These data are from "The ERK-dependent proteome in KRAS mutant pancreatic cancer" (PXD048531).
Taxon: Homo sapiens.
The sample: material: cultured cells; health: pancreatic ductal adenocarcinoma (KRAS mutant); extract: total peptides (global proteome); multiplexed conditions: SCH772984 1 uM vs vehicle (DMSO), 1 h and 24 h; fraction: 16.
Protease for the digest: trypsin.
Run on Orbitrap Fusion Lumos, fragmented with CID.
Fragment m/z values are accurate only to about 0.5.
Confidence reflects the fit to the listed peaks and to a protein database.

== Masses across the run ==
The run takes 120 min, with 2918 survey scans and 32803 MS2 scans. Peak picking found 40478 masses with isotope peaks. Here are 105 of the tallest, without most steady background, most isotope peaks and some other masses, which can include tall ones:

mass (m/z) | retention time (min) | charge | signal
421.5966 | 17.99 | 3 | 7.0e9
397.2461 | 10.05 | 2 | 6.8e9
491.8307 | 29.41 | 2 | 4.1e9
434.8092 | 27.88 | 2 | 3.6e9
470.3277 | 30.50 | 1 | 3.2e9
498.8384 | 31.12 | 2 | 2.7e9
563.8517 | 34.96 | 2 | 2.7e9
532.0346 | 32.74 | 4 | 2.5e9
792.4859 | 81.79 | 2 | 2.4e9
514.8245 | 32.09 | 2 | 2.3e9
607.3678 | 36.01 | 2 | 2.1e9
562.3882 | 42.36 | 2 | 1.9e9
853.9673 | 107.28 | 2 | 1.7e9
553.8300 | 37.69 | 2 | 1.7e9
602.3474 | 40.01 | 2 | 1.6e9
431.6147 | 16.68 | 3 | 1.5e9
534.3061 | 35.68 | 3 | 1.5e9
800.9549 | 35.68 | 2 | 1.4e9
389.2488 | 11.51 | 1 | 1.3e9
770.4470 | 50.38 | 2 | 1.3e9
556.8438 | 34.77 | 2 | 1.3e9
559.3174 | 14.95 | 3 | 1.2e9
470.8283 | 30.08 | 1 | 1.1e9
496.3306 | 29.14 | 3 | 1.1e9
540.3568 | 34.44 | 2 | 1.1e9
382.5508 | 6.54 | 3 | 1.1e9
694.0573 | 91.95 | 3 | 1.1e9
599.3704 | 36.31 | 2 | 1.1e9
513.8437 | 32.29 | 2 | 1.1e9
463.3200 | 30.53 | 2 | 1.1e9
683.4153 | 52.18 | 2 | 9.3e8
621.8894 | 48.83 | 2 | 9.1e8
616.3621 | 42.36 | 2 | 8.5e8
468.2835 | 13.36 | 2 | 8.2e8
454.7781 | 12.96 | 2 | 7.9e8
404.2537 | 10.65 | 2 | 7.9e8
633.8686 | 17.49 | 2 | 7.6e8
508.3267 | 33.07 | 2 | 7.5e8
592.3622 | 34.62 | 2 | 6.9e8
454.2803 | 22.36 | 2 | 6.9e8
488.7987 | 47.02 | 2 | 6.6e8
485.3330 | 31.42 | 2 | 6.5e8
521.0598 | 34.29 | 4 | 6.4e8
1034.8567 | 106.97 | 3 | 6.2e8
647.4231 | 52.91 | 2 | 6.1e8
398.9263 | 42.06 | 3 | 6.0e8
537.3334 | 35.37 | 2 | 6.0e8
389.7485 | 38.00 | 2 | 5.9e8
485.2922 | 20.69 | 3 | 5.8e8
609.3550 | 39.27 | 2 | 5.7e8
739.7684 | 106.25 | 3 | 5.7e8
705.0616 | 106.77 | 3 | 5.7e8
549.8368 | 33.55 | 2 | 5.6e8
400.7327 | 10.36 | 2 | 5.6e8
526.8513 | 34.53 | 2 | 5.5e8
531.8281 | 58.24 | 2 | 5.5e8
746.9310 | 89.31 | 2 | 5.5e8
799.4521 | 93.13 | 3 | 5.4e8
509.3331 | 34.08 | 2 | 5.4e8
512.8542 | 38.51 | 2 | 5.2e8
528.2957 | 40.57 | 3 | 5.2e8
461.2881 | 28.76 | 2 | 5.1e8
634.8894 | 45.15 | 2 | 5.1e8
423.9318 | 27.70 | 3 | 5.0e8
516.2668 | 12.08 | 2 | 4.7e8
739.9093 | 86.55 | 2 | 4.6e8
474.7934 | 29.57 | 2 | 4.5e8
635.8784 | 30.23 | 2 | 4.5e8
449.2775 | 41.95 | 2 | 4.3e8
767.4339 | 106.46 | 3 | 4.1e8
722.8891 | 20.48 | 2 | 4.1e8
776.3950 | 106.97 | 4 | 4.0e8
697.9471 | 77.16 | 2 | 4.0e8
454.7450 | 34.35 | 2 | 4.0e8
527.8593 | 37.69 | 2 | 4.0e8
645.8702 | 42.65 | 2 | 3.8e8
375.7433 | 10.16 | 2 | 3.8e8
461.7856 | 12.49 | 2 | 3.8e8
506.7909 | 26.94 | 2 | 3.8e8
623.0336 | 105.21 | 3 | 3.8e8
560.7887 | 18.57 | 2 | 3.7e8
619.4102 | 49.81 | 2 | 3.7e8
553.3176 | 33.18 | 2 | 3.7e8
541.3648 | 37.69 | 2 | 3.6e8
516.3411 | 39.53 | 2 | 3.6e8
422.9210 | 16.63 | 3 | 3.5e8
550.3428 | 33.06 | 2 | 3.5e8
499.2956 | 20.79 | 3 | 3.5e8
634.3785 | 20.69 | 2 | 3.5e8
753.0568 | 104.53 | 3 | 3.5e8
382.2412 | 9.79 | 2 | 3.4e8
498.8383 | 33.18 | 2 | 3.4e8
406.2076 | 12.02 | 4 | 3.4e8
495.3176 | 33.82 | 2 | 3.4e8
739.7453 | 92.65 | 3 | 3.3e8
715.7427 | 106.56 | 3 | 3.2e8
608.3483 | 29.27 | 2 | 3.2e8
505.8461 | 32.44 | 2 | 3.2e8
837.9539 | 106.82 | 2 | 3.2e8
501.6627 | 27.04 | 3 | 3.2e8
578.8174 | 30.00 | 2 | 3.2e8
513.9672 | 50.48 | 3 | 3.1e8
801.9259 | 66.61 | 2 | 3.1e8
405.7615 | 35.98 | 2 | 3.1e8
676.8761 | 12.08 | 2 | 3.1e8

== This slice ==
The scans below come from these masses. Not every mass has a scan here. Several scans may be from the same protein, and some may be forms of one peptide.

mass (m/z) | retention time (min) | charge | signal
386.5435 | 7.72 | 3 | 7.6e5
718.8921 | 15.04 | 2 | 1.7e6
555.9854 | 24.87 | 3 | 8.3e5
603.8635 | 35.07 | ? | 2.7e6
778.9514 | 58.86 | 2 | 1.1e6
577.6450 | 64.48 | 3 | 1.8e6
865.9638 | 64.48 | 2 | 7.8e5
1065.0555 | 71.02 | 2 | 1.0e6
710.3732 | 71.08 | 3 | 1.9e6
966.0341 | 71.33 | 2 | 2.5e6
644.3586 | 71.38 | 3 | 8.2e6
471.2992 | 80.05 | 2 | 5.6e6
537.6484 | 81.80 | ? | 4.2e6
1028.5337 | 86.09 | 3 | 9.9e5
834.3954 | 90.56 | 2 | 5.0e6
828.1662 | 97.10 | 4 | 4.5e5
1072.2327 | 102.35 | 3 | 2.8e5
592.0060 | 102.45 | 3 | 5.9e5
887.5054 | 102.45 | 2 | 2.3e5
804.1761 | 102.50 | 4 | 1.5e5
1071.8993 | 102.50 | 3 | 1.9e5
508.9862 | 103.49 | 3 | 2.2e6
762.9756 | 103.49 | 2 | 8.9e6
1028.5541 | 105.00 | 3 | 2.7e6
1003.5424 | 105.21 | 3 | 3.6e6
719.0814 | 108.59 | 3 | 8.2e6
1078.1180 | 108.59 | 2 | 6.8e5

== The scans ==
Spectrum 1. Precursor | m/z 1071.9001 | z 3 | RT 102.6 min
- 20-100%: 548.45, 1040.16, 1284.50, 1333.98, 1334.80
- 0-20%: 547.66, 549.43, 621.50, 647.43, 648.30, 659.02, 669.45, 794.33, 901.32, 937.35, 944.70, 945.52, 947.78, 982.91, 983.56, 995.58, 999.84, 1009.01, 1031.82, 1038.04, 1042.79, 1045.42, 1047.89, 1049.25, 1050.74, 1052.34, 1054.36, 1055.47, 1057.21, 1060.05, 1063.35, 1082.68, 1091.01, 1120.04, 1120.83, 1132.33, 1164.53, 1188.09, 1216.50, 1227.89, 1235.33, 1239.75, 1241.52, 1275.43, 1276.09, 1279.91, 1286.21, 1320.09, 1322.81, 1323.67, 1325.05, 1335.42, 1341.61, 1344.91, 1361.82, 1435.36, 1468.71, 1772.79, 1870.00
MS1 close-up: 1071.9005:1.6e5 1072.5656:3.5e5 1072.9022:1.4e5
Top hit: (tmtpro)-TSQSVSGEEIDAM(ox)DVQQLSQIVPK(tmtpro)
ID confidence: probable
Matched peaks: [(548.45, "y_2"), (549.43, "y_2 iso1"), (621.50, "b_3"), (647.43, "y_3"), (648.30, "y_3 iso1"), (1063.35, "b_17^2 or b_8-NH3"), (1132.33, "y_17^2"), (1227.89, "b_20^2"), (1284.50, "b_21^2"), (1322.81, "b_10"), (1333.98, "b_22^2"), (1344.91, "y_9"), (1870.00, "b_15")]

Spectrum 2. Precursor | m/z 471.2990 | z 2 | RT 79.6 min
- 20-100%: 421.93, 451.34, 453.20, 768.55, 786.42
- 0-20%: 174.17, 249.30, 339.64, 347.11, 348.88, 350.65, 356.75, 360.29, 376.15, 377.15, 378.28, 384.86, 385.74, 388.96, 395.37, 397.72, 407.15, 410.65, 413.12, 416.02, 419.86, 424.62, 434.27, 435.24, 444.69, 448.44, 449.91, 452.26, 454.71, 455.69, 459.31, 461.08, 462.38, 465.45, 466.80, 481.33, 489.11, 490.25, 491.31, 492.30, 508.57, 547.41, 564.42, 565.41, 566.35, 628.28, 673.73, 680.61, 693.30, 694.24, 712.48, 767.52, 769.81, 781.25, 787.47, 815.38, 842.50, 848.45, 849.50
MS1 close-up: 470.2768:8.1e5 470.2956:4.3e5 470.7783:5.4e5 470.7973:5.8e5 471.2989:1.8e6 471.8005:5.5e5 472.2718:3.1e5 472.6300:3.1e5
Top hit: no peptide assigned

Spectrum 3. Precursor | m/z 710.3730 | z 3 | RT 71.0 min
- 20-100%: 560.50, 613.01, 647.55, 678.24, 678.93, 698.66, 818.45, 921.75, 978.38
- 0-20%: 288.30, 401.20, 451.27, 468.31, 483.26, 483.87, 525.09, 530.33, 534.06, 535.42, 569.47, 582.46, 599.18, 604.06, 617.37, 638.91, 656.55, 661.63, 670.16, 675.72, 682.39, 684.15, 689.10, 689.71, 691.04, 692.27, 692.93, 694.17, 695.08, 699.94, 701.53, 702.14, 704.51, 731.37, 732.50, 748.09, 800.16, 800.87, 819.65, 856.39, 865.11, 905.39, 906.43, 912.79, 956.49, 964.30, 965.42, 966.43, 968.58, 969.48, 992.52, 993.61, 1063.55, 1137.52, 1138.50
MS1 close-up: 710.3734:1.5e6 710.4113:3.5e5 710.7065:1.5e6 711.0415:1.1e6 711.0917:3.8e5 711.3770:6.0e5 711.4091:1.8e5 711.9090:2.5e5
Top hit: (tmtpro)-TEPSVFTASSSNSELIR
ID confidence: secure
Matched peaks: [(288.30, "y_2"), (401.20, "y_3"), (530.33, "y_4"), (535.42, "b_2"), (560.50, "b_8-H2O^2"), (569.47, "b_8^2"), (613.01, "b_9^2"), (617.37, "y_5"), (647.55, "b_10-H2O^2 or y_12-H2O^2"), (691.04, "b_11-H2O^2"), (699.94, "b_11^2"), (704.51, "prec-H2O^3"), (731.37, "y_6"), (732.50, "y_6 iso1"), (800.87, "b_13^2"), (818.45, "y_7 or b_5"), (856.39, "b_14-H2O^2 or b_14-NH3^2"), (865.11, "b_14^2"), (905.39, "y_8"), (906.43, "y_8 iso1"), (921.75, "b_15^2"), (978.38, "b_16^2"), (992.52, "y_9"), (993.61, "y_9 iso1"), (1063.55, "y_10"), (1137.52, "b_8"), (1138.50, "b_8 iso1")]

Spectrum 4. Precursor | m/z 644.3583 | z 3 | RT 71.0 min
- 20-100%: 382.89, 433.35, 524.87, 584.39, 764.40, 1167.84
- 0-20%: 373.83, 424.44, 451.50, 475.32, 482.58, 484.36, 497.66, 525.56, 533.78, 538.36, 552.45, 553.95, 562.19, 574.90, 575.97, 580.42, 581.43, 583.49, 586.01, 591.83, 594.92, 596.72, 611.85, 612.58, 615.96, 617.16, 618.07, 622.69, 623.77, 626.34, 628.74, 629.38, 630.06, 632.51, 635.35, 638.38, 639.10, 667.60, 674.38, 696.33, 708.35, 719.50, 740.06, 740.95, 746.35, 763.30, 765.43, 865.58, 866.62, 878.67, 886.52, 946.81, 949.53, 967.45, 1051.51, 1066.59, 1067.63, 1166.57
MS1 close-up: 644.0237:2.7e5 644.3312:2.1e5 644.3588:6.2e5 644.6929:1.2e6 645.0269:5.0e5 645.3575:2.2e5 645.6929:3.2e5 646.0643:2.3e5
Top hit: (tmtpro)-EEGVFTVTPDTK(tmtpro)
ID confidence: secure
Matched peaks: [(382.89, "y_4^2"), (433.35, "y_1-H2O or y_5^2"), (451.50, "y_1"), (475.32, "b_6-H2O^2"), (484.36, "b_6^2"), (533.78, "b_7^2 or y_7^2"), (552.45, "y_2"), (584.39, "b_8^2"), (638.38, "prec-H2O^3"), (667.60, "y_3"), (764.40, "y_4"), (765.43, "y_4 iso1"), (865.58, "y_5"), (967.45, "b_6"), (1066.59, "b_7"), (1067.63, "b_7 iso1"), (1167.84, "b_8")]

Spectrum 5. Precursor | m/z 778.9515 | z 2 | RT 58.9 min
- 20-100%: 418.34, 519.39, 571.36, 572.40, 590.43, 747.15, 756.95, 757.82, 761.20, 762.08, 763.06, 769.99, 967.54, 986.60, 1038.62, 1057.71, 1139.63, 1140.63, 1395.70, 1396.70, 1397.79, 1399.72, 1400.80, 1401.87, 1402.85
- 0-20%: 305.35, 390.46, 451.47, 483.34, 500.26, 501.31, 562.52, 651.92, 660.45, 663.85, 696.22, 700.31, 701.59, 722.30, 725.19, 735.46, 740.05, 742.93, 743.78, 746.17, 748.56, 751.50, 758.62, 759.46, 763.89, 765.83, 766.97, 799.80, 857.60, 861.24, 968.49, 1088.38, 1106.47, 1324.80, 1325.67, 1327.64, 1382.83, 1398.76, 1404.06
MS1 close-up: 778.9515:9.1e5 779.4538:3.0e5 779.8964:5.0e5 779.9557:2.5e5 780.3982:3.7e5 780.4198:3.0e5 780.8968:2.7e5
Top hit: (tmtpro)-LTAPAVEAPVER
ID confidence: secure
Matched peaks: [(390.46, "a_1"), (418.34, "b_1"), (483.34, "y_4-NH3"), (500.26, "y_4"), (519.39, "b_2"), (562.52, "a_3"), (571.36, "y_5"), (590.43, "b_3"), (700.31, "y_6"), (769.99, "prec-H2O^2"), (857.60, "b_6"), (967.54, "y_9"), (968.49, "y_9 iso1"), (986.60, "b_7"), (1038.62, "y_10"), (1057.71, "b_8"), (1139.63, "y_11"), (1140.63, "y_11 iso1"), (1382.83, "b_11")]

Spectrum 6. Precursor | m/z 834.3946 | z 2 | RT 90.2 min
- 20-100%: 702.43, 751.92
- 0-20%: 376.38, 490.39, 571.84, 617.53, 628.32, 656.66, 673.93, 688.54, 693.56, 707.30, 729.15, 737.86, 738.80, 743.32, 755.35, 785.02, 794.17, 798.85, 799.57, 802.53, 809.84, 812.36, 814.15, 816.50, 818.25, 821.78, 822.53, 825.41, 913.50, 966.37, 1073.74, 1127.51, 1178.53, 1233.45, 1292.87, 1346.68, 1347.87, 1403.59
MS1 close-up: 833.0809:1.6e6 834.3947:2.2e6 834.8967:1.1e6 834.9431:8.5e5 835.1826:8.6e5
Top hit: (tmtpro)-ANPDPNC(cam)C(cam)LGVF
ID confidence: secure
Matched peaks: [(376.38, "b_1"), (490.39, "b_2"), (702.43, "b_4"), (825.41, "prec-H2O^2"), (966.37, "y_8"), (1073.74, "b_7"), (1178.53, "y_10"), (1346.68, "b_9"), (1347.87, "b_9 iso1")]

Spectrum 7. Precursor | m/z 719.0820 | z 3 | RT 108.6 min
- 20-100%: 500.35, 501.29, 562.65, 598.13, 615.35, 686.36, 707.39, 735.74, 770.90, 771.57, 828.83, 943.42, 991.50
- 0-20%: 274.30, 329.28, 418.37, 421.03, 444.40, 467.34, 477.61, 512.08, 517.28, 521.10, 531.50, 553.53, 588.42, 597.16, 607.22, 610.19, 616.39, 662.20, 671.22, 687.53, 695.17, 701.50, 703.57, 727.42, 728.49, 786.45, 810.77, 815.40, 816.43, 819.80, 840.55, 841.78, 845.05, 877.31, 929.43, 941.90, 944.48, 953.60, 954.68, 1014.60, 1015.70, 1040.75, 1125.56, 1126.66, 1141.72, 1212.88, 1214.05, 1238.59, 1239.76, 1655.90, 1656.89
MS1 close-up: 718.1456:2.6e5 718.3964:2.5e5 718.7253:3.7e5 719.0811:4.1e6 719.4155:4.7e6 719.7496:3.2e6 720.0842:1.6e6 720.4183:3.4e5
Top hit: (tmtpro)-LLPVLLSTAQEADPEVR
ID confidence: secure
Matched peaks: [(274.30, "y_2"), (418.37, "b_1"), (421.03, "b_5^2"), (477.61, "b_6^2"), (500.35, "y_4"), (501.29, "y_4 iso1"), (531.50, "b_2"), (562.65, "b_8-H2O^2"), (598.13, "b_9-H2O^2"), (607.22, "b_9^2"), (615.35, "y_5"), (616.39, "y_5 iso1"), (671.22, "b_10^2"), (686.36, "y_6"), (687.53, "y_6 iso1"), (727.42, "b_4"), (728.49, "b_4 iso1"), (735.74, "b_11^2"), (770.90, "b_12^2"), (815.40, "y_7"), (816.43, "y_7 iso1"), (828.83, "b_13^2"), (840.55, "b_5"), (877.31, "b_14^2"), (943.42, "y_8"), (944.48, "y_8 iso1"), (953.60, "b_6"), (954.68, "b_6 iso1"), (991.50, "b_16^2"), (1014.60, "y_9"), (1015.70, "y_9 iso1"), (1040.75, "b_7"), (1141.72, "b_8"), (1212.88, "b_9"), (1214.05, "b_9 iso1"), (1655.90, "b_13"), (1656.89, "b_13 iso1")]

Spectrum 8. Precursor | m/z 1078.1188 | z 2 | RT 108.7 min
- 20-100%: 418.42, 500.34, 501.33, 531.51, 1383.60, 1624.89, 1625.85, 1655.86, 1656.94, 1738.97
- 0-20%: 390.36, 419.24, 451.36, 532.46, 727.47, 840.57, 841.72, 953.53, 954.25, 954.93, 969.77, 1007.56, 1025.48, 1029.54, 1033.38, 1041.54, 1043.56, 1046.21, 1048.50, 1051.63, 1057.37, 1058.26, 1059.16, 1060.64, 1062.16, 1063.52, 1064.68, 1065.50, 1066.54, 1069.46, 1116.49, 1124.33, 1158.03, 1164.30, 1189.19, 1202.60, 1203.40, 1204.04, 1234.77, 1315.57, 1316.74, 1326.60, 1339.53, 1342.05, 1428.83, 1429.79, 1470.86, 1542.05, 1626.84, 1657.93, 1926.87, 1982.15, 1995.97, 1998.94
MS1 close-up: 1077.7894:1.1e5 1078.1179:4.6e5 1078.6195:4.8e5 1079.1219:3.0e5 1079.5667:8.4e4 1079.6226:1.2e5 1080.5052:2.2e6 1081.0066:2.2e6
Same neutral mass as scan 7, in a different charge state and at about the same time. Shared peaks include that scan's b_1, b_2, b_4, b_5, b_6, b_13 and y_4.
Top hit: (tmtpro)-LLPVLLSTAQEADPEVR
ID confidence: probable
Matched peaks: [(390.36, "a_1"), (418.42, "b_1"), (419.24, "b_1 iso1"), (500.34, "y_4"), (501.33, "y_4 iso1"), (531.51, "b_2"), (532.46, "b_2 iso1"), (727.47, "b_4"), (840.57, "b_5"), (841.72, "b_5 iso1"), (953.53, "b_6"), (1069.46, "prec-H2O^2"), (1202.60, "y_11"), (1315.57, "y_12"), (1428.83, "y_13"), (1624.89, "y_15"), (1655.86, "b_13")]

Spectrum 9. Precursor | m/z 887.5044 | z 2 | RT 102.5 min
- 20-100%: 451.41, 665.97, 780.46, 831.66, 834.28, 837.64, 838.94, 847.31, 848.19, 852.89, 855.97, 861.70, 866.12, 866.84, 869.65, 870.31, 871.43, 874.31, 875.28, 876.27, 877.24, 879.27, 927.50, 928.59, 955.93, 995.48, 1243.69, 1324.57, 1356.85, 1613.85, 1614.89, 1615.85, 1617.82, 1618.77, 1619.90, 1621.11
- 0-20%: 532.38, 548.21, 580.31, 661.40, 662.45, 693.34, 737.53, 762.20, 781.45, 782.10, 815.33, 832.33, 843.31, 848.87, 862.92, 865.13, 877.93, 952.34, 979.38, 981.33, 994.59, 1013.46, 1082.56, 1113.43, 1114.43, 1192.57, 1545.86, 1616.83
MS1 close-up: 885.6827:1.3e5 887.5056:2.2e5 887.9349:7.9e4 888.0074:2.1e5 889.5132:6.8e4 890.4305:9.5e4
Top hit: (tmtpro)-NIEWFSIEK(tmtpro)
ID confidence: secure
Matched peaks: [(451.41, "y_1"), (532.38, "b_2"), (580.31, "y_2"), (661.40, "b_3"), (693.34, "y_3"), (780.46, "y_4"), (781.45, "y_4 iso1"), (847.31, "b_4"), (927.50, "y_5"), (994.59, "b_5"), (1113.43, "y_6")]

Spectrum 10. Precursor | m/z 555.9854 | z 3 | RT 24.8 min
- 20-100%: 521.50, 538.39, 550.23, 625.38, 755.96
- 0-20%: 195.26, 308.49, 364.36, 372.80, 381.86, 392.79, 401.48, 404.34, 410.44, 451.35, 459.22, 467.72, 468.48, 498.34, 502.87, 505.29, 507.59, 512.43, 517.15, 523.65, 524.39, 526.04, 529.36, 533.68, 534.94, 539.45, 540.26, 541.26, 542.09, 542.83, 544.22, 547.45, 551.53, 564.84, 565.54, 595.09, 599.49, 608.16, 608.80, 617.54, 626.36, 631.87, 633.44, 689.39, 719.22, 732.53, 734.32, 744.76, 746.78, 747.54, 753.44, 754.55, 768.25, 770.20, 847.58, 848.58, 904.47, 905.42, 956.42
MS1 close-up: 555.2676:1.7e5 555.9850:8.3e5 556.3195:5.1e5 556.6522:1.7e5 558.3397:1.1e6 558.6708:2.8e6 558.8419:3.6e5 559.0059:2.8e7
Top hit: (tmtpro)-VTQVDGHSSK(tmtpro)
ID confidence: secure
Matched peaks: [(410.44, "y_5^2"), (451.35, "y_1"), (467.72, "y_6^2"), (521.50, "b_7^2"), (538.39, "y_2"), (539.45, "y_2 iso1"), (550.23, "prec-H2O^3"), (564.84, "b_8^2"), (625.38, "y_3"), (626.36, "y_3 iso1"), (633.44, "b_3"), (732.53, "b_4"), (847.58, "b_5"), (848.58, "b_5 iso1"), (904.47, "b_6"), (905.42, "b_6 iso1")]

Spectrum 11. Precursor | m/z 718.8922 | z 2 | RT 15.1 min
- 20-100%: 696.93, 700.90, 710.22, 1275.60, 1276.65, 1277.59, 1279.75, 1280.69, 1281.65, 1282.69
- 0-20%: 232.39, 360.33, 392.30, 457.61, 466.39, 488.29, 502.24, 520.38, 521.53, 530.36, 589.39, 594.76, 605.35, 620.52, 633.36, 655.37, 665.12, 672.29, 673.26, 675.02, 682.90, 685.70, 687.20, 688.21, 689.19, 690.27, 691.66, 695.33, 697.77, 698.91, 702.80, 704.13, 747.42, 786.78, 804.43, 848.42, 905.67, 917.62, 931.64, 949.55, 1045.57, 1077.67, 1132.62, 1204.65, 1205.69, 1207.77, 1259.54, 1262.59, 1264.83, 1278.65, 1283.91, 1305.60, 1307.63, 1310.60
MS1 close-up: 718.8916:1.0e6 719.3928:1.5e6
Top hit: (tmtpro)-SQLNTTQQGR
ID confidence: secure
Matched peaks: [(360.33, "y_3"), (392.30, "b_1"), (488.29, "y_4"), (520.38, "b_2"), (521.53, "b_2 iso1"), (589.39, "y_5"), (605.35, "a_3"), (633.36, "b_3"), (672.29, "y_6-H2O"), (690.27, "y_6"), (710.22, "prec-H2O^2"), (747.42, "b_4"), (804.43, "y_7"), (848.42, "b_5"), (917.62, "y_8"), (931.64, "b_6-H2O"), (949.55, "b_6"), (1045.57, "y_9"), (1077.67, "b_7"), (1205.69, "b_8"), (1262.59, "b_9")]

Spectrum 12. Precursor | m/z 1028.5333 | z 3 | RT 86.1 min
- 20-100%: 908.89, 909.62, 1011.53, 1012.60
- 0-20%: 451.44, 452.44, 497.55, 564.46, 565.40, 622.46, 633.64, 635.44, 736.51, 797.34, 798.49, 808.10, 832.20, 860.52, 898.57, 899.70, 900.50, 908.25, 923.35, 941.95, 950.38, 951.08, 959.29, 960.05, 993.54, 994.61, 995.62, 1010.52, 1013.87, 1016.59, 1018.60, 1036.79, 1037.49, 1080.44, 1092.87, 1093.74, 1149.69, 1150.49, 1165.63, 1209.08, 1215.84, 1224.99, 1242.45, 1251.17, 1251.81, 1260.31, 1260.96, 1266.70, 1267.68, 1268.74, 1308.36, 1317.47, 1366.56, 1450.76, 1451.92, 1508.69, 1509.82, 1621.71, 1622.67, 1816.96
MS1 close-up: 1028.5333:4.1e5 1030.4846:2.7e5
Top hit: (tmtpro)-NFSSGTIPGTPGPN(deam)GEDGVEQTAIK(tmtpro) at M+1
ID confidence: probable
Other contenders: (tmtpro)-NFSSGTIPGTPGPNGEDGVEQ(deam)TAIK(tmtpro) at M+1, outside chance
Matched peaks, assuming the first: [(451.44, "y_1"), (452.44, "y_1 iso1"), (564.46, "y_2"), (565.40, "y_2 iso1"), (635.44, "y_3"), (736.51, "y_4"), (808.10, "b_14-H2O^2"), (832.20, "y_13^2"), (860.52, "y_14^2"), (898.57, "b_6"), (908.89, "y_15^2"), (993.54, "y_6"), (1011.53, "b_7"), (1012.60, "b_7 iso1"), (1036.79, "y_18^2 or b_19-H2O^2"), (1149.69, "y_8"), (1150.49, "y_8 iso1"), (1165.63, "b_9"), (1260.31, "b_23^2"), (1266.70, "b_10"), (1267.68, "b_10 iso1"), (1450.76, "y_11"), (1451.92, "y_11 iso1"), (1816.96, "y_15")]

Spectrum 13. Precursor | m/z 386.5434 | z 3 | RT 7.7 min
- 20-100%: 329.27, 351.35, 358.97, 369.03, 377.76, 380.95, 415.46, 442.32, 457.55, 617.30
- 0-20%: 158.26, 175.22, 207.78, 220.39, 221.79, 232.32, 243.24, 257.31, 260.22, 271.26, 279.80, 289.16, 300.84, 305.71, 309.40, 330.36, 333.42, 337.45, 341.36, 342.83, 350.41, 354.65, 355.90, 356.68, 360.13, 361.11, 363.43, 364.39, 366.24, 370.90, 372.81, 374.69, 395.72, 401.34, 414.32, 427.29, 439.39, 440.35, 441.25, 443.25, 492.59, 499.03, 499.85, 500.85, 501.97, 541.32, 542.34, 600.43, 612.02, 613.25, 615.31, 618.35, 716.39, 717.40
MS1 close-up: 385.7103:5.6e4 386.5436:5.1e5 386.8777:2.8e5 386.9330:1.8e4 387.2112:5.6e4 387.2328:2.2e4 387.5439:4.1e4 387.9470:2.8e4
Top hit: (tmtpro)-HVC(cam)QPGR
ID confidence: secure
Matched peaks: [(221.79, "b_1^2"), (232.32, "y_2"), (271.26, "b_2^2"), (309.40, "y_5^2"), (329.27, "y_3"), (351.35, "b_3^2"), (358.97, "y_6^2"), (380.95, "prec-H2O^3"), (414.32, "a_1"), (415.46, "b_4^2"), (442.32, "b_1"), (443.25, "b_1 iso1"), (541.32, "b_2"), (542.34, "b_2 iso1"), (617.30, "y_5"), (618.35, "y_5 iso1"), (716.39, "y_6"), (717.40, "y_6 iso1")]

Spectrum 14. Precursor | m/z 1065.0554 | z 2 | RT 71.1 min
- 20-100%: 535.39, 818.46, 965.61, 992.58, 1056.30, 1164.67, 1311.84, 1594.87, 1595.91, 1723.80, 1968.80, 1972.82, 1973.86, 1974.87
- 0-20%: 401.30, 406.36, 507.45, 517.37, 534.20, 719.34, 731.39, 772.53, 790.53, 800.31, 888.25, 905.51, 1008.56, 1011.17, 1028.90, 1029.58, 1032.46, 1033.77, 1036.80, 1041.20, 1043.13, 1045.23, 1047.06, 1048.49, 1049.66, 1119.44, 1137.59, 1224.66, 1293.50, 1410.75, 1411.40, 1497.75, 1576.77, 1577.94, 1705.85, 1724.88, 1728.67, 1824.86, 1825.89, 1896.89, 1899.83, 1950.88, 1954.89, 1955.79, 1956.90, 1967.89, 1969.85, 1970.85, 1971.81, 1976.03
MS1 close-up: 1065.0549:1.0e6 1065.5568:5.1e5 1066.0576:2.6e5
Same neutral mass as scan 3, in a different charge state and at about the same time. Shared peaks include that scan's b_2, b_8, y_3, y_6, y_8 and y_9.
Top hit: (tmtpro)-TEPSVFTASSSNSELIR
ID confidence: secure
Matched peaks: [(401.30, "y_3"), (406.36, "b_1"), (507.45, "a_2"), (517.37, "b_2-H2O"), (535.39, "b_2"), (719.34, "b_4"), (731.39, "y_6"), (790.53, "a_5"), (818.46, "y_7 or b_5"), (905.51, "y_8"), (965.61, "b_6"), (992.58, "y_9"), (1048.49, "b_7-H2O"), (1056.30, "prec-H2O^2"), (1137.59, "b_8"), (1164.67, "y_11"), (1224.66, "b_9"), (1311.84, "y_12"), (1410.75, "y_13"), (1497.75, "y_14"), (1576.77, "y_15-H2O"), (1577.94, "y_15-H2O iso1"), (1594.87, "y_15"), (1595.91, "y_15 iso1"), (1705.85, "y_16-H2O"), (1723.80, "y_16"), (1724.88, "y_16 iso1"), (1824.86, "b_15-NH3"), (1825.89, "b_15-NH3 iso1")]

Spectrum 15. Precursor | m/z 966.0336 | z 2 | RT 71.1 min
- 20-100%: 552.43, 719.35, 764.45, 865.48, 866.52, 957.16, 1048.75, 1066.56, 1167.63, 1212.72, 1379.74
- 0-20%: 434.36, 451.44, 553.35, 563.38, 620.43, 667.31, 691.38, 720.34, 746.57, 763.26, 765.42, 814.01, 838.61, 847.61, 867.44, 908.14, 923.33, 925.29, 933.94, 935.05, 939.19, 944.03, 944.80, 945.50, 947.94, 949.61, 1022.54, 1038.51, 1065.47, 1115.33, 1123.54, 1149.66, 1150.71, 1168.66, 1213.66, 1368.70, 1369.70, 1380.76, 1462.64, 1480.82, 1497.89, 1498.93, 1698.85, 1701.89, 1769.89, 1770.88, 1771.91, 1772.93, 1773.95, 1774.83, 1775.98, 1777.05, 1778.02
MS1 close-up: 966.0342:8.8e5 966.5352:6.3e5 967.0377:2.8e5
Same neutral mass as scan 4, in a different charge state and at about the same time. The peaks in common include scan 4's b_7, b_8, y_1, y_2, y_3, y_4 and y_5.
Top hit: (tmtpro)-EEGVFTVTPDTK(tmtpro)
ID confidence: secure
Matched peaks: [(434.36, "b_1"), (451.44, "y_1"), (552.43, "y_2"), (553.35, "y_2 iso1"), (563.38, "b_2"), (620.43, "b_3"), (667.31, "y_3"), (691.38, "a_4"), (719.35, "b_4"), (720.34, "b_4 iso1"), (746.57, "y_4-H2O"), (764.45, "y_4"), (765.42, "y_4 iso1"), (838.61, "a_5"), (847.61, "y_5-H2O"), (865.48, "y_5"), (949.61, "b_6-H2O"), (957.16, "prec-H2O^2"), (1038.51, "a_7"), (1065.47, "y_7"), (1066.56, "b_7"), (1149.66, "b_8-H2O"), (1150.71, "b_8-H2O iso1"), (1167.63, "b_8"), (1168.66, "b_8 iso1"), (1212.72, "y_8"), (1213.66, "y_8 iso1"), (1368.70, "y_10"), (1369.70, "y_10 iso1"), (1379.74, "b_10"), (1380.76, "b_10 iso1"), (1462.64, "b_11-H2O"), (1497.89, "y_11"), (1498.93, "y_11 iso1")]

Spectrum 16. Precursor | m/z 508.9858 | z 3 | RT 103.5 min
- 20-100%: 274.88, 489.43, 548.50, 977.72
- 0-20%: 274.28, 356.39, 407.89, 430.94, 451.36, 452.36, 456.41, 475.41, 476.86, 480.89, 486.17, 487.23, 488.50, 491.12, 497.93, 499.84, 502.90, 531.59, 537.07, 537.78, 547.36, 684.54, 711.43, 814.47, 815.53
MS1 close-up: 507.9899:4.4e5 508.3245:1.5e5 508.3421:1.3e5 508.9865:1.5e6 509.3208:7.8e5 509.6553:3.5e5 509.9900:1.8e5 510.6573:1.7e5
Top hit: (tmtpro)-ILPWYPK(tmtpro)
ID confidence: probable
Matched peaks: [(274.88, "y_2^2"), (356.39, "y_3^2"), (407.89, "b_4^2"), (451.36, "y_1"), (452.36, "y_1 iso1"), (489.43, "b_5^2"), (497.93, "y_5^2"), (531.59, "b_2"), (537.78, "b_6^2"), (548.50, "y_2"), (814.47, "b_4"), (815.53, "b_4 iso1"), (977.72, "b_5")]

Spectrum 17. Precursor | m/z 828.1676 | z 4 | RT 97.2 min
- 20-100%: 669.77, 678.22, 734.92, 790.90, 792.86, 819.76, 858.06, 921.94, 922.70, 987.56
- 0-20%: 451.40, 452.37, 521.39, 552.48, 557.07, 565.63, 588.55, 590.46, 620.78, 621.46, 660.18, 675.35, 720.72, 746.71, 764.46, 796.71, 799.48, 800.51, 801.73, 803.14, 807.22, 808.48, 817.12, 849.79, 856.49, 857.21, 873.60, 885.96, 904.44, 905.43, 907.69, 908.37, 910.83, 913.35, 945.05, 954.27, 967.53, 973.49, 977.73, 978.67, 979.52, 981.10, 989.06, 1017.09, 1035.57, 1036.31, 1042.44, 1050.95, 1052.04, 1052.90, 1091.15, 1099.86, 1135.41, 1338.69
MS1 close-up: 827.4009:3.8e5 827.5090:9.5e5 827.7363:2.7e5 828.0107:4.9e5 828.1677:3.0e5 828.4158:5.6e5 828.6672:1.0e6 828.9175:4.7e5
Top hit: (tmtpro)-IGDWQHAQNIMDQMPPYYAASHK(tmtpro)
ID confidence: secure
Matched peaks: [(451.40, "y_1"), (452.37, "y_1 iso1"), (521.39, "b_6^2"), (557.07, "b_7^2"), (588.55, "y_2"), (590.46, "b_3"), (620.78, "b_8^2 or y_8^2"), (669.77, "y_9^2"), (675.35, "y_3"), (678.22, "b_9^2"), (856.49, "y_12^2"), (904.44, "b_5"), (905.43, "b_5 iso1"), (907.69, "y_20^3"), (921.94, "y_13^2 or b_13^2"), (978.67, "y_14^2"), (1099.86, "y_16^2")]

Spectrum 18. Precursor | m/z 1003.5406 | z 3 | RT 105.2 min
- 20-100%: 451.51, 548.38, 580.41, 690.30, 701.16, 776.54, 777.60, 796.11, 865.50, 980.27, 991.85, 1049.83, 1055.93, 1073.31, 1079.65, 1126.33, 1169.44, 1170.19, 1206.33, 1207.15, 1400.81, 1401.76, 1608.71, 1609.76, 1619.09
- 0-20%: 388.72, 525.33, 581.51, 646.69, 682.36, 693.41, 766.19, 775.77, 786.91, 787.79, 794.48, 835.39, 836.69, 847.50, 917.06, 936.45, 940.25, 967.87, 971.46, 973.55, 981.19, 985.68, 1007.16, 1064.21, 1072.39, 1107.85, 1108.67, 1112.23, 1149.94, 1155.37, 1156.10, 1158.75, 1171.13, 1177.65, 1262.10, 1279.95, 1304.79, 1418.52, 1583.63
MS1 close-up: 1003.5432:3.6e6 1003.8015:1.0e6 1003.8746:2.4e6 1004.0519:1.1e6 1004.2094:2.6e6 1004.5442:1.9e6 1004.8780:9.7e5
Top hit: (tmtpro)-DQM(ox)LQIQNSTEPDPLLATLEK(tmtpro)
ID confidence: secure
Matched peaks: [(451.51, "y_1"), (525.33, "b_6^2"), (548.38, "b_2"), (580.41, "y_2"), (581.51, "y_2 iso1"), (693.41, "y_3"), (701.16, "y_10^2"), (776.54, "y_4-H2O"), (777.60, "y_4-H2O iso1"), (794.48, "y_4"), (796.11, "b_11-H2O^2"), (847.50, "y_5-H2O"), (865.50, "y_5"), (936.45, "b_5"), (971.46, "y_15-H2O^2"), (1007.16, "b_15-H2O^2"), (1049.83, "b_6"), (1158.75, "b_18^2"), (1177.65, "b_7"), (1206.33, "b_19-H2O^2"), (1279.95, "b_20^2"), (1400.81, "y_10"), (1401.76, "y_10 iso1"), (1608.71, "b_11"), (1609.76, "b_11 iso1")]

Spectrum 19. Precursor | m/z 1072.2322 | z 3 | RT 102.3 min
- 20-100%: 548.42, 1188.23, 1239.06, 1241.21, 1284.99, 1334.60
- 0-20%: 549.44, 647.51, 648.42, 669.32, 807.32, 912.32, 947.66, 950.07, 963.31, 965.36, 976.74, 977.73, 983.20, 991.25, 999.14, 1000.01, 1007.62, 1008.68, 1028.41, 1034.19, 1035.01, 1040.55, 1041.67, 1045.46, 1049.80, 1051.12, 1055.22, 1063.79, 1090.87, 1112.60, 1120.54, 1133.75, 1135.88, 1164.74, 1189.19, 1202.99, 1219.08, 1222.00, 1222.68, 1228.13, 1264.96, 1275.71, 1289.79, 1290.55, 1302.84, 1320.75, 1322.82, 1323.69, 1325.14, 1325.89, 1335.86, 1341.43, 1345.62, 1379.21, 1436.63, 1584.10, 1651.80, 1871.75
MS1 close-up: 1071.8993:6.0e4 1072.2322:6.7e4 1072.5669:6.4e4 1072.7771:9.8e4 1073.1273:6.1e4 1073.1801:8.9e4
Top hit: (tmtpro)-TSQSVSGEEIDAM(ox)DVQ(deam)QLSQIVPK(tmtpro)
ID confidence: outside chance
Other contenders: (tmtpro)-TSQSVSGEEIDAM(ox)DVQQLSQ(deam)IVPK(tmtpro), outside chance; (tmtpro)-TSQSVSGEEIDAM(ox)DVQQ(deam)LSQIVPK(tmtpro), outside chance
Matched peaks, assuming the first: [(548.42, "y_2"), (549.44, "y_2 iso1"), (647.51, "y_3"), (807.32, "b_5"), (1000.01, "b_16^2"), (1120.54, "b_18^2"), (1219.08, "b_20-H2O^2"), (1228.13, "b_20^2"), (1275.71, "b_21-H2O^2"), (1284.99, "b_21^2"), (1322.82, "b_10"), (1334.60, "b_22^2")]

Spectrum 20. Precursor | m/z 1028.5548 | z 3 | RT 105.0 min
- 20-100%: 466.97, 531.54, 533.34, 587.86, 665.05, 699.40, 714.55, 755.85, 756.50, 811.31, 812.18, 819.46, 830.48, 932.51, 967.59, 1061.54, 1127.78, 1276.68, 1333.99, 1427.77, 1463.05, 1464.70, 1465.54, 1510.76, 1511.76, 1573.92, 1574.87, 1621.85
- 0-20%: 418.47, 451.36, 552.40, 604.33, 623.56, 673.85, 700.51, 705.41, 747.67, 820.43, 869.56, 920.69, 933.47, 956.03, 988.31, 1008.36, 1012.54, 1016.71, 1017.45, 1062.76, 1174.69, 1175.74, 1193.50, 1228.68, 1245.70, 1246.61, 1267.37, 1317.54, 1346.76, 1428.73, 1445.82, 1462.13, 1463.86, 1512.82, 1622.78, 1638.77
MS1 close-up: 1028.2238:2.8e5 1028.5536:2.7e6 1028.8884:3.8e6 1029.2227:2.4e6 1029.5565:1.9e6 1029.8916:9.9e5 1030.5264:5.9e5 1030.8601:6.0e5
Top hit: (tmtpro)-LN(deam)ATNIELATVQPGQNFHMFTK(tmtpro)
ID confidence: probable
Matched peaks: [(451.36, "y_1"), (466.97, "b_6^2"), (533.34, "b_2"), (552.40, "y_2"), (604.33, "b_3"), (699.40, "y_3"), (700.51, "y_3 iso1"), (705.41, "b_4"), (714.55, "b_11-H2O^2"), (755.85, "y_17^3 or y_10^2"), (819.46, "b_5"), (820.43, "b_5 iso1"), (830.48, "y_4"), (869.56, "y_12^2"), (932.51, "b_6"), (933.47, "b_6 iso1"), (967.59, "y_5"), (1012.54, "y_15^2"), (1061.54, "b_7"), (1127.78, "b_18^2"), (1174.69, "b_8"), (1175.74, "b_8 iso1"), (1193.50, "b_19^2"), (1228.68, "y_7"), (1245.70, "b_9"), (1246.61, "b_9 iso1"), (1317.54, "b_21^2"), (1333.99, "y_21^2"), (1346.76, "b_10"), (1427.77, "b_11-H2O"), (1428.73, "b_11-H2O iso1"), (1445.82, "b_11"), (1510.76, "y_10"), (1511.76, "y_10 iso1"), (1573.92, "b_12"), (1574.87, "b_12 iso1"), (1621.85, "y_11-NH3"), (1622.78, "y_11-NH3 iso1"), (1638.77, "y_11")]

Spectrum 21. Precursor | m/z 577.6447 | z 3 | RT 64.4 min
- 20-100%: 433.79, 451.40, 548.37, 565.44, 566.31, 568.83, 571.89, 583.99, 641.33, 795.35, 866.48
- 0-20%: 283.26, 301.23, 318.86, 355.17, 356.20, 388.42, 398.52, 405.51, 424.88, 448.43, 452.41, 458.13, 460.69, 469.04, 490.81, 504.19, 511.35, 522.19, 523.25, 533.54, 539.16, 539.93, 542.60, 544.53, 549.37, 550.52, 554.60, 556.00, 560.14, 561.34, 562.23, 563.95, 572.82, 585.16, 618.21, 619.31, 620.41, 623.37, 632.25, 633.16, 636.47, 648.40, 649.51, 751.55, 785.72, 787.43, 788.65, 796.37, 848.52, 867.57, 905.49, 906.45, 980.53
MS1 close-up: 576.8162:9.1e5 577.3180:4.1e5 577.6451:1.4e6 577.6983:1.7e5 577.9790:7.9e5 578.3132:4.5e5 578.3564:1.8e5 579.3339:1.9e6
Top hit: (tmtpro)-DLDFANDANK(tmtpro)
ID confidence: secure
Matched peaks: [(283.26, "y_2^2"), (424.88, "b_5-H2O^2 or y_5-NH3^2"), (451.40, "y_1"), (452.41, "y_1 iso1"), (469.04, "y_6^2"), (490.81, "b_6^2"), (548.37, "b_7^2"), (565.44, "y_2"), (571.89, "prec-H2O^3"), (583.99, "b_8^2"), (636.47, "y_3"), (648.40, "b_3"), (649.51, "b_3 iso1"), (751.55, "y_4"), (795.35, "b_4"), (796.37, "b_4 iso1"), (866.48, "b_5"), (867.57, "b_5 iso1"), (980.53, "b_6")]

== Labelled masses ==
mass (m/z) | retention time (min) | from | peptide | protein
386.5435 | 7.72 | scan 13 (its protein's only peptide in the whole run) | (tmtpro)-HVC(cam)QPGR | ZMIZ2 (or a close relative) (rests on one peptide)
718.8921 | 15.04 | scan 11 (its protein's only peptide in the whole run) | (tmtpro)-SQLNTTQQGR | APLF (rests on one peptide)
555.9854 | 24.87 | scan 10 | (tmtpro)-VTQVDGHSSK(tmtpro) | EEF1E1
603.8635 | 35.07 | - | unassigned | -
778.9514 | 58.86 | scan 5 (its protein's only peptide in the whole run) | (tmtpro)-LTAPAVEAPVER | PPP1R16A (rests on one peptide)
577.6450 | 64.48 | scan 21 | (tmtpro)-DLDFANDANK(tmtpro) | ITPR2
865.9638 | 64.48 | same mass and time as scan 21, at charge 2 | (tmtpro)-DLDFANDANK(tmtpro) | ITPR2
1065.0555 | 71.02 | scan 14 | (tmtpro)-TEPSVFTASSSNSELIR | VCPIP1
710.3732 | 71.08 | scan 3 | (tmtpro)-TEPSVFTASSSNSELIR | VCPIP1
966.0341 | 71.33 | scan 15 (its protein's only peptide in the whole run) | (tmtpro)-EEGVFTVTPDTK(tmtpro) | CDCP1 (rests on one peptide)
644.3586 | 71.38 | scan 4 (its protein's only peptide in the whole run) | (tmtpro)-EEGVFTVTPDTK(tmtpro) | CDCP1 (rests on one peptide)
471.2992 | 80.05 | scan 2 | unassigned | -
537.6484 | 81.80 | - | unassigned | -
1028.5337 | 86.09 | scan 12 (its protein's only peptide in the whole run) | (tmtpro)-NFSSGTIPGTPGPN(deam)GEDGVEQTAIK(tmtpro) at M+1 | ZMIZ2 (rests on one peptide)
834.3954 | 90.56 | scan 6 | (tmtpro)-ANPDPNC(cam)C(cam)LGVF | TRA2B
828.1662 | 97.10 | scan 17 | (tmtpro)-IGDWQHAQNIMDQMPPYYAASHK(tmtpro) | THOC2
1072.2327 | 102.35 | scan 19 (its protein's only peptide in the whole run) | (tmtpro)-TSQSVSGEEIDAM(ox)DVQ(deam)QLSQIVPK(tmtpro) (only a guess) | ATP2C1, if the peptide is right (rests on one peptide)
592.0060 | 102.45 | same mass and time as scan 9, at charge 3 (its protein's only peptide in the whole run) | (tmtpro)-NIEWFSIEK(tmtpro) | DCP2 (rests on one peptide)
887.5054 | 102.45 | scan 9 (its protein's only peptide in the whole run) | (tmtpro)-NIEWFSIEK(tmtpro) | DCP2 (rests on one peptide)
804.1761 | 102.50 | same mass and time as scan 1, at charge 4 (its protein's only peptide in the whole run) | (tmtpro)-TSQSVSGEEIDAM(ox)DVQQLSQIVPK(tmtpro) | ATP2C1 (rests on one peptide)
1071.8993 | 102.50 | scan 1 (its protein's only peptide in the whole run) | (tmtpro)-TSQSVSGEEIDAM(ox)DVQQLSQIVPK(tmtpro) | ATP2C1 (rests on one peptide)
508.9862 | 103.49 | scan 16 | (tmtpro)-ILPWYPK(tmtpro) | THOC2
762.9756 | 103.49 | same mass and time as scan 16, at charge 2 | (tmtpro)-ILPWYPK(tmtpro) | THOC2
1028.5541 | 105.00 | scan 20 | (tmtpro)-LN(deam)ATNIELATVQPGQNFHMFTK(tmtpro) | PSMA5
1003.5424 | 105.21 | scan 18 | (tmtpro)-DQM(ox)LQIQNSTEPDPLLATLEK(tmtpro) | PPP6R3
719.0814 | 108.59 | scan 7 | (tmtpro)-LLPVLLSTAQEADPEVR | IPO4
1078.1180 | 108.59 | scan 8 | (tmtpro)-LLPVLLSTAQEADPEVR | IPO4

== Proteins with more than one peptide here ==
- Scans 12 and 13: 2 peptides of Zinc finger MIZ domain-containing protein 2 (ZMIZ2, Q8NF64). These scans cover residues 514-520 and 571-595 of its 920 residues. 1 of the peptides could also come from a close relative.
- Scans 16 and 17: 2 peptides of THO complex subunit 2 (THOC2, Q8NI27). These scans cover residues 355-377 and 1130-1136 of its 1593 residues.